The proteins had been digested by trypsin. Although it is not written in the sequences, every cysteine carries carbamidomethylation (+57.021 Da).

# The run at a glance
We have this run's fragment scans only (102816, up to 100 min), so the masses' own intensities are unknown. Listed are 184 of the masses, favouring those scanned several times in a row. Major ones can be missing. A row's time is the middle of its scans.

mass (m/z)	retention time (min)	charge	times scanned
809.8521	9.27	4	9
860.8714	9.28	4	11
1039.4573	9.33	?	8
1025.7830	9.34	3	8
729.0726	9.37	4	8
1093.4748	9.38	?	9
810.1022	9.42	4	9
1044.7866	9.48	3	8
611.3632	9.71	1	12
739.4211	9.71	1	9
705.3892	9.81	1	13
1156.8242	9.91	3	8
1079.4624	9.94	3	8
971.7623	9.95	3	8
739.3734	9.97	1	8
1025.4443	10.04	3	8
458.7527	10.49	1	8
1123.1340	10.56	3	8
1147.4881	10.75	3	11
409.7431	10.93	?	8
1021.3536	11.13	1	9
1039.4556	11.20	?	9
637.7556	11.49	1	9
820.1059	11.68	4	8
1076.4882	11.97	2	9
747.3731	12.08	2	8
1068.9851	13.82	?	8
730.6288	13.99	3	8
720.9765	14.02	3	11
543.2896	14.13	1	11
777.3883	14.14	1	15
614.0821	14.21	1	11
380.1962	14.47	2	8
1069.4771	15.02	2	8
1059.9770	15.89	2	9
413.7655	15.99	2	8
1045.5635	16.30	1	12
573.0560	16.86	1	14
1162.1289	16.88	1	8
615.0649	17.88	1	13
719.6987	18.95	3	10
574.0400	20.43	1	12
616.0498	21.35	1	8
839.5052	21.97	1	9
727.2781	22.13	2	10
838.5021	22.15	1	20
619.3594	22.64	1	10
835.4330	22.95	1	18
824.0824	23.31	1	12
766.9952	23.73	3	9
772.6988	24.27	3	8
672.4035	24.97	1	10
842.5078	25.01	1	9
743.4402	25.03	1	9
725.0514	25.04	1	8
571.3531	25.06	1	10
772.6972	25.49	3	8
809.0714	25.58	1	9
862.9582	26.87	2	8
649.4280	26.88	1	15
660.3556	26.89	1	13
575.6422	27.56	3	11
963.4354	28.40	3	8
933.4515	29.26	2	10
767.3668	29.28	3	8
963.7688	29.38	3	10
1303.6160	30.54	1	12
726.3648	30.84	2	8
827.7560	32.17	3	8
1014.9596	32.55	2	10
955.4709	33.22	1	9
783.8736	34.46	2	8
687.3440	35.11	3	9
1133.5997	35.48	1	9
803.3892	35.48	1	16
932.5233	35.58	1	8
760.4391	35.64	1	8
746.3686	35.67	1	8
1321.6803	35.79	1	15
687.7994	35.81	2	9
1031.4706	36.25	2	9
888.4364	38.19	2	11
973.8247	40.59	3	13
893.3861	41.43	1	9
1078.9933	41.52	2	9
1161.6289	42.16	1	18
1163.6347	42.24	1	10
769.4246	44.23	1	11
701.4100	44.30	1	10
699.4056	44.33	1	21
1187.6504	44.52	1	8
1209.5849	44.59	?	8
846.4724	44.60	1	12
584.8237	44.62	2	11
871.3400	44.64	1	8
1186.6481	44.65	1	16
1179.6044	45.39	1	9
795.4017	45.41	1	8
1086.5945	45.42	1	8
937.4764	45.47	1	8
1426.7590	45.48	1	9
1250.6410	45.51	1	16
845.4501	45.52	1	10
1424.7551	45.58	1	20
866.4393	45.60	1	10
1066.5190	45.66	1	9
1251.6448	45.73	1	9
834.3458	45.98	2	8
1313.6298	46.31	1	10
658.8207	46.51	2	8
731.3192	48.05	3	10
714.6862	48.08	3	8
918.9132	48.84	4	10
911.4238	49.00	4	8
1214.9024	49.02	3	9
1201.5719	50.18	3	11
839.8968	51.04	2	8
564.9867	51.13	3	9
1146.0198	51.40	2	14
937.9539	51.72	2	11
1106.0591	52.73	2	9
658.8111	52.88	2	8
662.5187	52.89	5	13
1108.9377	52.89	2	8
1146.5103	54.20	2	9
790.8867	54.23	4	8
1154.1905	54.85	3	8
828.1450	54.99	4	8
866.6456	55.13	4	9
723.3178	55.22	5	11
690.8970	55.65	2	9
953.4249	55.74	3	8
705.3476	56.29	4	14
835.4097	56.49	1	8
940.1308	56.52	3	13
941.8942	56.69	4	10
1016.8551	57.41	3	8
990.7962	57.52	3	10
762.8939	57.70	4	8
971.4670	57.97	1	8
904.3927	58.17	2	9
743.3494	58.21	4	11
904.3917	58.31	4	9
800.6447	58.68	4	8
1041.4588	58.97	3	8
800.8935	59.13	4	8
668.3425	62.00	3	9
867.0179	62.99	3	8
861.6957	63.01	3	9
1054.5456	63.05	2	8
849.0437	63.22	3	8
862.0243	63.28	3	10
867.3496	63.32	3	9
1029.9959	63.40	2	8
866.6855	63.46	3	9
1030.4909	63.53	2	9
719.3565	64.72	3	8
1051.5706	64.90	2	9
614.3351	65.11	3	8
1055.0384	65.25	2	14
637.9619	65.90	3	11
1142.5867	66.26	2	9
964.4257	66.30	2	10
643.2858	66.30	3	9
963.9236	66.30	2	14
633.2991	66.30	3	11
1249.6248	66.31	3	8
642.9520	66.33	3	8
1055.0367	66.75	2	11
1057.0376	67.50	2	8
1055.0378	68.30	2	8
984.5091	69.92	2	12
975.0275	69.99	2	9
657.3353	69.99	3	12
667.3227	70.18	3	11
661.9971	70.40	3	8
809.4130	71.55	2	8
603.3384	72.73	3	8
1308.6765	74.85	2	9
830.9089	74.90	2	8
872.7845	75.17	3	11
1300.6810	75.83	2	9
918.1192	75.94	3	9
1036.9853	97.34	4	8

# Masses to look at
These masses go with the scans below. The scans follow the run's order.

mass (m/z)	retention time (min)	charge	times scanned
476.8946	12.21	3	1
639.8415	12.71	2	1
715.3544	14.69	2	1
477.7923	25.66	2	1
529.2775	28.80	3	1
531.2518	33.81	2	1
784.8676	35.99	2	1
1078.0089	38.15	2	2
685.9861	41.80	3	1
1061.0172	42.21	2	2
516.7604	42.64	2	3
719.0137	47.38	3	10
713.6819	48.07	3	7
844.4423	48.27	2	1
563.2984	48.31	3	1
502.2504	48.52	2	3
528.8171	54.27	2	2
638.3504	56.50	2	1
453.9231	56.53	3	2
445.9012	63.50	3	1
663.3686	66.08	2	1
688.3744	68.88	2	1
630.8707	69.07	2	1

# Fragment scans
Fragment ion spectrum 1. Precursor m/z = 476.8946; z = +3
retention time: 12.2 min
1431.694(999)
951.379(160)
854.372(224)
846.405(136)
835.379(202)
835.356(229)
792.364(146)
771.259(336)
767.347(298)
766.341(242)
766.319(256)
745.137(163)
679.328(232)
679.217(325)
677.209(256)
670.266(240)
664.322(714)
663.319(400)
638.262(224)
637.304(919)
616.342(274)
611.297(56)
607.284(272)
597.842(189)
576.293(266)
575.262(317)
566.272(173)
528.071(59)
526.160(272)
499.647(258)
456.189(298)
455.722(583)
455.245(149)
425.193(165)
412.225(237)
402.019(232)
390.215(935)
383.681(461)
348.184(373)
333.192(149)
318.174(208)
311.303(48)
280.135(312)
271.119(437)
Peak annotations: y3 +TGR (333.192), y4 +G (390.215), y5 +W (576.293), y6 +S (663.319), y7 +E (792.364), y13²⁺ (679.328), b6 (566.272), b7 +A (637.304), b8 +E (766.341), b8²⁺ (383.681), y5-NH3²⁺ (280.135), b9-H2O (835.379)
Sequences that fit:
* AGHQTAAESWGTGR (prob. 0.99)

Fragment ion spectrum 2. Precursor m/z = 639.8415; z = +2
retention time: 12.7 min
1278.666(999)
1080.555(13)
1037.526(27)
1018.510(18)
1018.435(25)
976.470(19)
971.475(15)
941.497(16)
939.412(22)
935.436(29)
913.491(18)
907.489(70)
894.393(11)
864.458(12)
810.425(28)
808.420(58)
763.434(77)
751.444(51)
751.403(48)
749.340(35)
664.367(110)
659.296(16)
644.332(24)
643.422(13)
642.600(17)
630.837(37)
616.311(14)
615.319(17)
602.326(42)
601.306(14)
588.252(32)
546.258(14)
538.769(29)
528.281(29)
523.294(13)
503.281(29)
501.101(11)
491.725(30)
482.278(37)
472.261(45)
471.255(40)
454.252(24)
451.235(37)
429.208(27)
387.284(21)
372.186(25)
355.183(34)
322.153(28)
Peak annotations: y6 (664.367), y7 +S (751.403), y8 +G (808.420), y9 +V (907.489), y9²⁺ (454.252), b4 (372.186), b5 +V (471.255), b6 +G (528.281), b7 +S (615.319), y10-H2O (1018.510), y12-H2O²⁺ (602.326), precursor-H2O²⁺ (630.837), precursor (1278.666)
Sequences that fit:
* GGKEVGSPVTGYK (prob. 0.90)

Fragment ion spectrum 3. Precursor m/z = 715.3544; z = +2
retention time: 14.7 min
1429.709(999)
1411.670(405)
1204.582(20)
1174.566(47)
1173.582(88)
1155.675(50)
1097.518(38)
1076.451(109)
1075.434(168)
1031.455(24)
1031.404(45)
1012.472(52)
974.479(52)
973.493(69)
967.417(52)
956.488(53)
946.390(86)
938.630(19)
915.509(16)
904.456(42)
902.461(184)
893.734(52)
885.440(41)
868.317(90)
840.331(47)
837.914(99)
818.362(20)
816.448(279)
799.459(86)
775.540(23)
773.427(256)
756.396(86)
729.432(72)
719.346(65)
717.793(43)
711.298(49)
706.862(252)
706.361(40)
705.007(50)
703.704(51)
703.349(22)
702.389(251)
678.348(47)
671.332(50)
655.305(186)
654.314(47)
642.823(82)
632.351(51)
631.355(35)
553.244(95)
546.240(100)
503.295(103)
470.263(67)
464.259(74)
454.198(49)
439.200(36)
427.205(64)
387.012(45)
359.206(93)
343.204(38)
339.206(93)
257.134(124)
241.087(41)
Peak annotations: y5 (503.295), y6 +Q (631.355), y7 +A (702.389), y8 +A (773.427), y9 +E (902.461), y10 +A (973.493), y12 +AE (1173.582), b11 (1097.518), y8-NH3 (756.396), y9-NH3 (885.440), y10-NH3 (956.488), y13-NH3²⁺ (642.823), b4-H2O (439.200), b7-NH3 (711.298), b10-NH3 (967.417), precursor-H2O²⁺ (706.361), precursor (1429.709)
Sequences that fit:
* QQAEAEAAQGLSAR (prob. 0.99)

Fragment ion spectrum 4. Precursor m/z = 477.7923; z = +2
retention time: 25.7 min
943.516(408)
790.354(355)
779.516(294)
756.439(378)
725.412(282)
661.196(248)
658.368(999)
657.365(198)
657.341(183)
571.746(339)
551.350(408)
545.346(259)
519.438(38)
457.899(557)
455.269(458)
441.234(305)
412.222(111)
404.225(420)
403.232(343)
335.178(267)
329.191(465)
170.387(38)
Peak annotations: y4 (404.225), y7 +PGV (657.365), y7²⁺ (329.191), y8 +V (756.439), b6 (551.350), int(PGVTG) (412.222)
Sequences that fit:
* VVVPGVTGAR (prob. 0.90)

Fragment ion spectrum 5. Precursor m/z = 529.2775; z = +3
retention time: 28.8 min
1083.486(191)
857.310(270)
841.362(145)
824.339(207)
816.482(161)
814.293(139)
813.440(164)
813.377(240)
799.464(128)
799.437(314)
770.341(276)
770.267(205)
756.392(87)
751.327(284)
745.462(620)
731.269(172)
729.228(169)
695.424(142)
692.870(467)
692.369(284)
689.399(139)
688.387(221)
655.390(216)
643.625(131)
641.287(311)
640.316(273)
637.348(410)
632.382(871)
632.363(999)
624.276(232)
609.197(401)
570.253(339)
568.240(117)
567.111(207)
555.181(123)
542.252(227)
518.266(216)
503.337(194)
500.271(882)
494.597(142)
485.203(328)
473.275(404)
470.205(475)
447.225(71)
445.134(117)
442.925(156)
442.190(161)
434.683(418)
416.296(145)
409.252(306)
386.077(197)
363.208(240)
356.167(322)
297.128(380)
Peak annotations: y3 +LRK (416.296), y4 +S (503.337), y5 +E (632.382), y6 +L (745.462), y7 +A (816.482), y8²⁺ +E (473.275), b4 (442.190), b5 +Q (570.253), b6 +A (641.287), b7 +E (770.341), b8 +A (841.362), b10 +LE (1083.486), y7-NH3 (799.464), y9-NH3²⁺ (500.271), y12-H2O²⁺ (692.369), y12-NH3²⁺ (692.870), b8-NH3 (824.339), a8 (813.377)
Sequences that fit:
* SPEQQAEALESLRK (prob. 0.98)

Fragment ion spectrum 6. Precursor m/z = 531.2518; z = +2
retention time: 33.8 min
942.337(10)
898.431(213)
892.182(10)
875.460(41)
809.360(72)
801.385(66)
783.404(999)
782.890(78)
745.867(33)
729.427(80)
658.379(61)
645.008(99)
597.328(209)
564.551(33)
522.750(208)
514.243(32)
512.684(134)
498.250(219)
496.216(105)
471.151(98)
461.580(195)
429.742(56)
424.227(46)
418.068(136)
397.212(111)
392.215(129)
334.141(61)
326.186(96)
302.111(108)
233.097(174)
Peak annotations: y3 +SYK (397.212), y4 +T (498.250), y5 +V (597.328), y6 +W (783.404), y7 +D (898.431), int(DW) (302.111)
Sequences that fit:
* YDWVTSYK (prob. 0.99)

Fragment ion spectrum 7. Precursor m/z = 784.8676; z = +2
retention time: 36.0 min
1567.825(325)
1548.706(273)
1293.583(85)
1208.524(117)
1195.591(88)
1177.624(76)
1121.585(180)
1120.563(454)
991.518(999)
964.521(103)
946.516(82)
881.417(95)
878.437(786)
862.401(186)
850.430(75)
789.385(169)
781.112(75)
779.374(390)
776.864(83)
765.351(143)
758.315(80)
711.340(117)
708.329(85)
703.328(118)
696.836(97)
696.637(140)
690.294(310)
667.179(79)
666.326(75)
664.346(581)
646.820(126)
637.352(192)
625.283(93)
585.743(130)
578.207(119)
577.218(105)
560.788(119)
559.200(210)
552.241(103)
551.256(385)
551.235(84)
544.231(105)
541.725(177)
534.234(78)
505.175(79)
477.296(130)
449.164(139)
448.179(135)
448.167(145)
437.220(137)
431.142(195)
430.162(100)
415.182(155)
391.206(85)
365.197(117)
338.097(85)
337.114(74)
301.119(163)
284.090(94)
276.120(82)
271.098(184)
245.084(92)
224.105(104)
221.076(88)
Peak annotations: y7 (779.374), y8 +V (878.437), y10 +KN (1120.563), y10²⁺ (560.788), b7 (690.294)
Sequences that fit:
* GGDMSKNVSQSQMAK selected as M+1 (prob. 0.25)

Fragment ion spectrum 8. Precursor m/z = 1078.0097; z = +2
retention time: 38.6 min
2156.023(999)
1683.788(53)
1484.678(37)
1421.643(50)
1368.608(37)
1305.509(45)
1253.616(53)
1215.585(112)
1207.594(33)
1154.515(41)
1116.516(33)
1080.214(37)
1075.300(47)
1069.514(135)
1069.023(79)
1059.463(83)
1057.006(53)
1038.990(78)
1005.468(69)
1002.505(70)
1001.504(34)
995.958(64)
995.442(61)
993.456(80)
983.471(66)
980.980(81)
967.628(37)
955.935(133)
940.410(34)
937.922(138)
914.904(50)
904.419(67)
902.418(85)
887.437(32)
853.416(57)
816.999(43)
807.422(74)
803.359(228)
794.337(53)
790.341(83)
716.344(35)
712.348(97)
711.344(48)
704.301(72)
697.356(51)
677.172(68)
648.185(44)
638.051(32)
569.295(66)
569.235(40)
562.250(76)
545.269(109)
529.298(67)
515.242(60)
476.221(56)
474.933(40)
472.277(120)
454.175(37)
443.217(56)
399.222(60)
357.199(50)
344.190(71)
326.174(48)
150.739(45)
Peak annotations: y4 (472.277), y6 +ED (716.344), y7 +H (853.416), y10 +DVS (1154.515), y11 +V (1253.616), b4 (443.217), b6 +TC (704.301), b7 +V (803.359), b8 +V (902.418), b9 +V (1001.504), b10 +D (1116.516), b11 +V (1215.585), y5-H2O (569.295), b9-H2O (983.471), b13-H2O²⁺ (711.344), b18-H2O²⁺ (995.958), precursor-H2O²⁺ (1069.023), precursor-NH3²⁺ (1069.514)
Sequences that fit:
* TP(ox)EVTCVVVDVSHEDPEVK (prob. 0.70)

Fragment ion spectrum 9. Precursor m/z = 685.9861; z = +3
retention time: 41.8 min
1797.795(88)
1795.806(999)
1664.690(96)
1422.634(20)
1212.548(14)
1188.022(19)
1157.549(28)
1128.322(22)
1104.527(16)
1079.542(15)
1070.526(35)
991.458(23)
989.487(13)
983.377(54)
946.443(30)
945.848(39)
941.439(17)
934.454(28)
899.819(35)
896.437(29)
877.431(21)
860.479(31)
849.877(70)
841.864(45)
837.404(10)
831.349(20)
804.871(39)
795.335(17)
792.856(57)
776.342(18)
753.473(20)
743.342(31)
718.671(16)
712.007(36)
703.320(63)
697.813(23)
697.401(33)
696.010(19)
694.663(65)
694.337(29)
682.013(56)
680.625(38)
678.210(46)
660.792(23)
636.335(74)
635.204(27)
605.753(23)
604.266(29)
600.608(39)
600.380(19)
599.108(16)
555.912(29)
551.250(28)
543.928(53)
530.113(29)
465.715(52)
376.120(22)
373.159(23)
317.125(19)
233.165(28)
Peak annotations: y6 (697.401), y7 +Y (860.479), y9 +DE (1104.527), y13²⁺ (792.856), y14²⁺ +N (849.877), y15 +P (1795.806), y16-NH3²⁺ (946.443), a2 (233.165), int(MDE) (376.120)
Sequences that fit:
* FIPNYDAMDEYKKGDHL (prob. 0.90)

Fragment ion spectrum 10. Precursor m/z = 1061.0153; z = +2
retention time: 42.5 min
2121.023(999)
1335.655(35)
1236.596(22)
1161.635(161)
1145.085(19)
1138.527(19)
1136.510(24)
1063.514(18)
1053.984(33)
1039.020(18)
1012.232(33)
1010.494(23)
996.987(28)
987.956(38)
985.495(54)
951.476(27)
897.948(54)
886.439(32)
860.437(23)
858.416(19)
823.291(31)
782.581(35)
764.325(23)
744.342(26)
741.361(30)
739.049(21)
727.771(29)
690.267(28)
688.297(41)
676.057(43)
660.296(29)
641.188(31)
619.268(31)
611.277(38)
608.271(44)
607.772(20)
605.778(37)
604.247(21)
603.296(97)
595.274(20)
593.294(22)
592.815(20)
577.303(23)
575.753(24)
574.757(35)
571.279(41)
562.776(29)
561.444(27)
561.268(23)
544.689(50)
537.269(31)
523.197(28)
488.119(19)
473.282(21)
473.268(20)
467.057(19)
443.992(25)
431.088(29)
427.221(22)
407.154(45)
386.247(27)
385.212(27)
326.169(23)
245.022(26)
Peak annotations: none made
Sequences that fit: no peptide assigned

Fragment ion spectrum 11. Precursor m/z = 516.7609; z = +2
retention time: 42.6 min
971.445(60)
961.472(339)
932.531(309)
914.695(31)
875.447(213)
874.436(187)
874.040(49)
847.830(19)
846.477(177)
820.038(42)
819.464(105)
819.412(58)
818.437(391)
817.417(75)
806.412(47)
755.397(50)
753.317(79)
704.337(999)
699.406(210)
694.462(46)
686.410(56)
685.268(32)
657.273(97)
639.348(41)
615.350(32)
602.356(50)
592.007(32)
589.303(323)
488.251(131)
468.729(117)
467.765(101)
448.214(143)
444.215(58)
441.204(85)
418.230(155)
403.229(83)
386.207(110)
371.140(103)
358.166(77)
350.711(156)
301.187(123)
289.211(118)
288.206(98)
Peak annotations: y2 +LR (288.206), y3 +D (403.229), y4 +W (589.303), y5 +D (704.337), y6 +I (817.417), y7 +G (874.436), y8 +S (961.472), b5 (444.215), y3-NH3 (386.207)
Sequences that fit:
* ASGIDWDLR (prob. 0.99)

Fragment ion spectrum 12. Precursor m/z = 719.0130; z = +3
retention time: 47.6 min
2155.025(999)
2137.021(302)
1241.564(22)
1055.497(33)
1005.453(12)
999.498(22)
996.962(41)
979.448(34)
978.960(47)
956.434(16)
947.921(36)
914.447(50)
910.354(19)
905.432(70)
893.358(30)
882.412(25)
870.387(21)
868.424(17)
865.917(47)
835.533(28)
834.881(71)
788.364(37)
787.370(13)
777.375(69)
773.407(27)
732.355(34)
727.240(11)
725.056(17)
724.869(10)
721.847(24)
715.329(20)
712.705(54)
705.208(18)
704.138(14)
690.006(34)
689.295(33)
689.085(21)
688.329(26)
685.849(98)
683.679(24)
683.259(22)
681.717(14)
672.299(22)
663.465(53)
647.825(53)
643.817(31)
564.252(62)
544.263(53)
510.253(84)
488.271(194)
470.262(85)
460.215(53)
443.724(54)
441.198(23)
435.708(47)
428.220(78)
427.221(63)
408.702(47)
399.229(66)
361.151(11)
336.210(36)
Peak annotations: y4 (488.271), y6 +ED (732.355), y8 +SH (956.434), y9 +V (1055.497), y16²⁺ (914.447), y17²⁺ +E (978.960), b4 (427.221), b7 +TCV (787.370), y4-H2O (470.262), y16-H2O²⁺ (905.432), b5-H2O (510.253), b8-H2O (868.424), precursor (2155.025)
Sequences that fit:
* TPEVTCVVVDVSHEDP(ox)EVK (prob. 0.30)

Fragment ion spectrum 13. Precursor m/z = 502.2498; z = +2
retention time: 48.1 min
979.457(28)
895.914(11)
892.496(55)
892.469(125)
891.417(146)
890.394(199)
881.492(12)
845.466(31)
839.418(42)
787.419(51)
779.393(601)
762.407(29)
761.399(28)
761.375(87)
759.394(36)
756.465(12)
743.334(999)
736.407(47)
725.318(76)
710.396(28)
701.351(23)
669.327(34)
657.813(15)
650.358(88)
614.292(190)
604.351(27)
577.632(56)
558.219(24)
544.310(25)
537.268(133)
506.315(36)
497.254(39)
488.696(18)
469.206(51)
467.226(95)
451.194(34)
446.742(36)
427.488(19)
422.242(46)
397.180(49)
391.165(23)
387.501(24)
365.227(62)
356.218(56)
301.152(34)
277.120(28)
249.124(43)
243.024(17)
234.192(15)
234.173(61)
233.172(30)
Peak annotations: y3 +YER (467.226), y4 +F (614.292), y5 +E (743.334), y6 +F (890.394), b4 (537.268), y5-H2O (725.318), int(FE-CO) (249.124), int(FE) (277.120)
Sequences that fit:
* LFEFYER (prob. 0.95)

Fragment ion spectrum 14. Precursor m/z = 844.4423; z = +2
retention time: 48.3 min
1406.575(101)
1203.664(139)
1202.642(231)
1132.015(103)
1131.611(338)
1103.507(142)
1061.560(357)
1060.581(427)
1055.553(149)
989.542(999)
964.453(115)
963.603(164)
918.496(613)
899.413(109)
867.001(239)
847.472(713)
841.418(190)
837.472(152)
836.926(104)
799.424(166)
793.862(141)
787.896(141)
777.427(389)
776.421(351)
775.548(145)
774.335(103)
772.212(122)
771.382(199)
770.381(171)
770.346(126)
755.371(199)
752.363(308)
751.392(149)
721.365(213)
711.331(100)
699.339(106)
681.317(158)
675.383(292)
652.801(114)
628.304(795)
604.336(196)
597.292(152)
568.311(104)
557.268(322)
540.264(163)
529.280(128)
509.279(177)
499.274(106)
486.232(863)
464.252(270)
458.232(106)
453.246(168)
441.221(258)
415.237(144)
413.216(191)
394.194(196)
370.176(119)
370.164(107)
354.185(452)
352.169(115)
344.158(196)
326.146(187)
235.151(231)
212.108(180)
Peak annotations: y6 (604.336), y7 +A (675.383), y8 +T (776.421), y9 +A (847.472), y10 +A (918.496), y11 +A (989.542), y12 +A (1060.581), y13 +A (1131.611), y14 +A (1202.642), b5 (344.158), b7 +AA (486.232), b8 +A (557.268), b9 +A (628.304), b10 +A (699.339), b11 +A (770.381), b12 +A (841.418), b5-H2O (326.146), b11-H2O (752.363)
Sequences that fit:
* AAGGSAAAAAAAATALSSAAR (prob. 0.99)

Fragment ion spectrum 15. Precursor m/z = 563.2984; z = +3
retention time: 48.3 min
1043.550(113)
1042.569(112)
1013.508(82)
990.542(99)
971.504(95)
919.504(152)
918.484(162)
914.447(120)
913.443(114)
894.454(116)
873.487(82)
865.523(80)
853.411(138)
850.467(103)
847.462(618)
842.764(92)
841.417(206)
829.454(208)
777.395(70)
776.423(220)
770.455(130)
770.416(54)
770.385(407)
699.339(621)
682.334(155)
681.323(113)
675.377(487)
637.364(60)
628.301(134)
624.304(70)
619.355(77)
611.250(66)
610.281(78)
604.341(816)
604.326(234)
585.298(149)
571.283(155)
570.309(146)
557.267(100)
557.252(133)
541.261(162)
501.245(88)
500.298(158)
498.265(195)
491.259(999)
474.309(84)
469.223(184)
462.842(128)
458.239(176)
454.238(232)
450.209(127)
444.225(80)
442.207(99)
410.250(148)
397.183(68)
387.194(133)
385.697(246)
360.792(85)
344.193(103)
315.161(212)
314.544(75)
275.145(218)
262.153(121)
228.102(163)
The same neutral mass as scan 14, in a different charge state and at about the same time. The peaks in common include that scan's b10, b11, b12, y6, y7, y8, y9 and y10.
Peak annotations: y5 (491.259), y6 +L (604.341), y7 +A (675.377), y8 +T (776.423), y9 +A (847.462), y10 +A (918.484), b8 (557.267), b9 +A (628.301), b10 +A (699.339), b11 +A (770.385), b12 +A (841.417), b14 +AT (1013.508), y4-NH3 (387.194), y9-H2O (829.454), y12-H2O (1042.569), y12-NH3 (1043.550), b6-H2O (397.183), b10-H2O (681.323), b13-H2O (894.454)
Sequences that fit:
* AAGGSAAAAAAAATALSSAAR (prob. 0.90)

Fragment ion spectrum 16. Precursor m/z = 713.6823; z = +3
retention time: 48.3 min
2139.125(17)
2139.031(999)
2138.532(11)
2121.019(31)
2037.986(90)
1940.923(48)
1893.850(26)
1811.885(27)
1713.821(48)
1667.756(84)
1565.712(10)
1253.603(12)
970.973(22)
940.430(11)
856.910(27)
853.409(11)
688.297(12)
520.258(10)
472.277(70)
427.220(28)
Peak annotations: y4 (472.277), y7 +HED (853.409), y8 +S (940.430), y9²⁺ +V (520.258), y11 +VD (1253.603), y15²⁺ (856.910), y16 +V (1811.885), y17 +E (1940.923), y17²⁺ (970.973), y18 +P (2037.986), b4 (427.220), b6 +TC (688.297), b15 (1667.756), b17 +PE (1893.850), precursor (2139.031)
Sequences that fit:
* TPEVTCVVVDVSHEDPEVK (prob. 0.99)

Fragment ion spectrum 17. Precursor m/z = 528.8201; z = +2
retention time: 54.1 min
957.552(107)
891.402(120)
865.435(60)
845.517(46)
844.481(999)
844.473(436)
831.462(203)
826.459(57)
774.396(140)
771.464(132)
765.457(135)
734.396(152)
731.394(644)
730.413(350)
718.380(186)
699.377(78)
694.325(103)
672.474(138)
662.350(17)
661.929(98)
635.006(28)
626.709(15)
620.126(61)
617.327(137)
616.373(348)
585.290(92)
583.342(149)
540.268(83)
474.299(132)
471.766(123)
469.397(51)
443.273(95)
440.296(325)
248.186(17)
Peak annotations: y4 (474.299), y6 +AA (616.373), y7 +N(deam) (731.394), y8 +I (844.481), y9 +L (957.552), b6 (583.342), y8-H2O (826.459)
Sequences that fit:
* VLIN(deam)AADLVK (prob. 0.98)

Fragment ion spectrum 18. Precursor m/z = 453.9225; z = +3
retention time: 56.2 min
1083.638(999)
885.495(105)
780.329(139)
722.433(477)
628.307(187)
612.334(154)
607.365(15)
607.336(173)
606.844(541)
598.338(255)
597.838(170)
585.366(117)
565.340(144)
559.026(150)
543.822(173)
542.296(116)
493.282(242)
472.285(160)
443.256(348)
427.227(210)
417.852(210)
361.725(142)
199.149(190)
Peak annotations: y4 (472.285), y5 +L (585.366), y6 +H (722.433), y6²⁺ (361.725), y7 +Y (885.495), y7²⁺ (443.256), y9 +VV (1083.638), y10²⁺ +E (606.844), y10-H2O²⁺ (597.838), y10-NH3²⁺ (598.338)
Sequences that fit:
* FEVVYHLLSPR (prob. 0.99)

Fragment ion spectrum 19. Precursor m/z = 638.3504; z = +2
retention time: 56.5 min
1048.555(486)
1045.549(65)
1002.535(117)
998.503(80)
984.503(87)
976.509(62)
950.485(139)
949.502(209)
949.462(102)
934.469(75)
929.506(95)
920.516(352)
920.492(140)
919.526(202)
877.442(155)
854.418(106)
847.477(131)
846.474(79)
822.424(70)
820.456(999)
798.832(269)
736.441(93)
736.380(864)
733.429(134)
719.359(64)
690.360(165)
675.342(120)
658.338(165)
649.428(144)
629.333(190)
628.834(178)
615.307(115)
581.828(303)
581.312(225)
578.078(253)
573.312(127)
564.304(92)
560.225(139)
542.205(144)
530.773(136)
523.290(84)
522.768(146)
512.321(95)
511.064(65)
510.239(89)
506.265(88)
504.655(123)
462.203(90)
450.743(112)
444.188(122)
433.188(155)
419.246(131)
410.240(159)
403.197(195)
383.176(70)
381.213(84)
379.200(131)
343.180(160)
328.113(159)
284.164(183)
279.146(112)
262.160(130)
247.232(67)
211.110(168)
Peak annotations: y6 (736.380), y8 +NV (949.502), y9 +V (1048.555), y6-NH3 (719.359), b2-NH3 (211.110), b5-NH3 (523.290), b9-H2O (984.503), precursor-H2O²⁺ (629.333), int(VNVP) (410.240)
Sequences that fit:
* QVVNVPSFMVR (prob. 0.75)

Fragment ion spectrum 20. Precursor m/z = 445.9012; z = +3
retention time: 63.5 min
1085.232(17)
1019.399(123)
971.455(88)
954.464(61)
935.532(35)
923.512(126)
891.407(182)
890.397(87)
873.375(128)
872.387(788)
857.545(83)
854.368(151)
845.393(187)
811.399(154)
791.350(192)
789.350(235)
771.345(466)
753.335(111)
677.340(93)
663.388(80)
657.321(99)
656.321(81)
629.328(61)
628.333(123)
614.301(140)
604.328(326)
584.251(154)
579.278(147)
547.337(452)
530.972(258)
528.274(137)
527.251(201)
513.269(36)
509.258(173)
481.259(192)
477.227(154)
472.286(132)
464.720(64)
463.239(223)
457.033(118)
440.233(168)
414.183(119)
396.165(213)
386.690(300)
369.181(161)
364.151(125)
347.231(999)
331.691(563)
Peak annotations: y3 +LSK (347.231), y5 +TV (547.337), y6²⁺ +D (331.691), b3 +EFH (414.183), b4 +L (527.251), b6 +FD (789.350), b7 +T (890.397), b3-H2O (396.165), b4-H2O (509.258), b5-H2O (656.321), b6-H2O (771.345), b7-H2O (872.387), b8-H2O (971.455), precursor-NH3³⁺ (440.233), int(LFDT) (477.227)
Sequences that fit:
* EFHLFDTVLSK (prob. 0.98)

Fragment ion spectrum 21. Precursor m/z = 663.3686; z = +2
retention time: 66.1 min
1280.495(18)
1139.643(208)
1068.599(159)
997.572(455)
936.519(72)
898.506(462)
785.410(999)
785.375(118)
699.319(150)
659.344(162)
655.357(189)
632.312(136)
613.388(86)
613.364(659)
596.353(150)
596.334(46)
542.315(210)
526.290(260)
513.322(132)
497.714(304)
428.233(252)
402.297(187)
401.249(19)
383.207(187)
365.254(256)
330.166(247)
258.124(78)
Peak annotations: y5 (613.364), y7 +GD (785.410), y8 +L (898.506), y9 +V (997.572), y10 +A (1068.599), y11 +A (1139.643), b2 +WA (258.124), b4 +AV (428.233), y5-NH3 (596.334), y10-NH3²⁺ (526.290)
Sequences that fit:
* WAAVLGDPDLLR (prob. 0.99)

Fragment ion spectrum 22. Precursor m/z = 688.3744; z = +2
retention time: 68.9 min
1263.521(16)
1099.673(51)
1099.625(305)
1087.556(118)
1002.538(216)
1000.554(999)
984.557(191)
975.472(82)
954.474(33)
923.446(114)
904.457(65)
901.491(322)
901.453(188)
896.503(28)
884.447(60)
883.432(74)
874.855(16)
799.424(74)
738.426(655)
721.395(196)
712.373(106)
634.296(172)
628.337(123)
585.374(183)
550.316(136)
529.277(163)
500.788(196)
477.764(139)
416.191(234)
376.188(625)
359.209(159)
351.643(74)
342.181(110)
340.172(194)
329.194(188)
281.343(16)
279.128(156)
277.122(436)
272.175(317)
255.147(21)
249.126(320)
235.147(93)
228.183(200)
Compared with scan 18, the neutral mass is about 15.99 Da heavier. The peaks in common include that scan's y5. Shifted by that mass: that scan's y6 to 738.426, y7 to 901.491, y9 to 1099.625.
Peak annotations: y2 +PR (272.175), y3 +S (359.209), y5 +LL (585.374), y6 +H(ox) (738.426), y7 +Y (901.491), y8 +V (1000.554), y8²⁺ (500.788), y9 +V (1099.625), y9²⁺ (550.316), b2 +FE (277.122), b3 +V (376.188), b7 (904.457), y2-NH3 (255.147), y3-NH3 (342.181), y6-NH3 (721.395), y7-NH3 (884.447), a2 (249.126), int(VYH(ox)) (416.191), int(VYH(ox)L) (529.277)
Sequences that fit:
* FEVVYH(ox)LLSPR (prob. 0.90)

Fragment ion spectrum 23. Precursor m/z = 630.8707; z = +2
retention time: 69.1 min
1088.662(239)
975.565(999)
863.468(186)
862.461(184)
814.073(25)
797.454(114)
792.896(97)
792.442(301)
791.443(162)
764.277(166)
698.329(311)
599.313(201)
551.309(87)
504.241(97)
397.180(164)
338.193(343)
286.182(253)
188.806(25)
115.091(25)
Peak annotations: y7 (791.443), y8 +A (862.461), y9 +L (975.565), y10 +I (1088.662), y8+i (863.468)
Sequences that fit:
* TAILAGDFLLAR (prob. 0.90)

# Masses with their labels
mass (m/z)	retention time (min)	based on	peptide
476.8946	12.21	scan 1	AGHQTAAESWGTGR
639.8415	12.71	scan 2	GGKEVGSPVTGYK
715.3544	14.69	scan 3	QQAEAEAAQGLSAR
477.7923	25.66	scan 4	VVVPGVTGAR
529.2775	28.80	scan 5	SPEQQAEALESLRK
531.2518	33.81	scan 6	YDWVTSYK
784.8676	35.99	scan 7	GGDMSKNVSQSQMAK selected as M+1 (only a guess)
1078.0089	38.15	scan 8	TP(ox)EVTCVVVDVSHEDPEVK (uncertain)
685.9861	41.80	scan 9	FIPNYDAMDEYKKGDHL
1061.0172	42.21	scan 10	unknown
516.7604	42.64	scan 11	ASGIDWDLR
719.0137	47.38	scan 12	TPEVTCVVVDVSHEDP(ox)EVK (only a guess)
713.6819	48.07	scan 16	TPEVTCVVVDVSHEDPEVK
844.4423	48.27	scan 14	AAGGSAAAAAAAATALSSAAR
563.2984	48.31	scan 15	AAGGSAAAAAAAATALSSAAR
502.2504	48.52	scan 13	LFEFYER
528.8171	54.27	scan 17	VLIN(deam)AADLVK
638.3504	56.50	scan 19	QVVNVPSFMVR (uncertain)
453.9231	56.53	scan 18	FEVVYHLLSPR
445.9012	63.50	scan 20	EFHLFDTVLSK
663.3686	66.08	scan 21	WAAVLGDPDLLR
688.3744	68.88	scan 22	FEVVYH(ox)LLSPR
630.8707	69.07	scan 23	TAILAGDFLLAR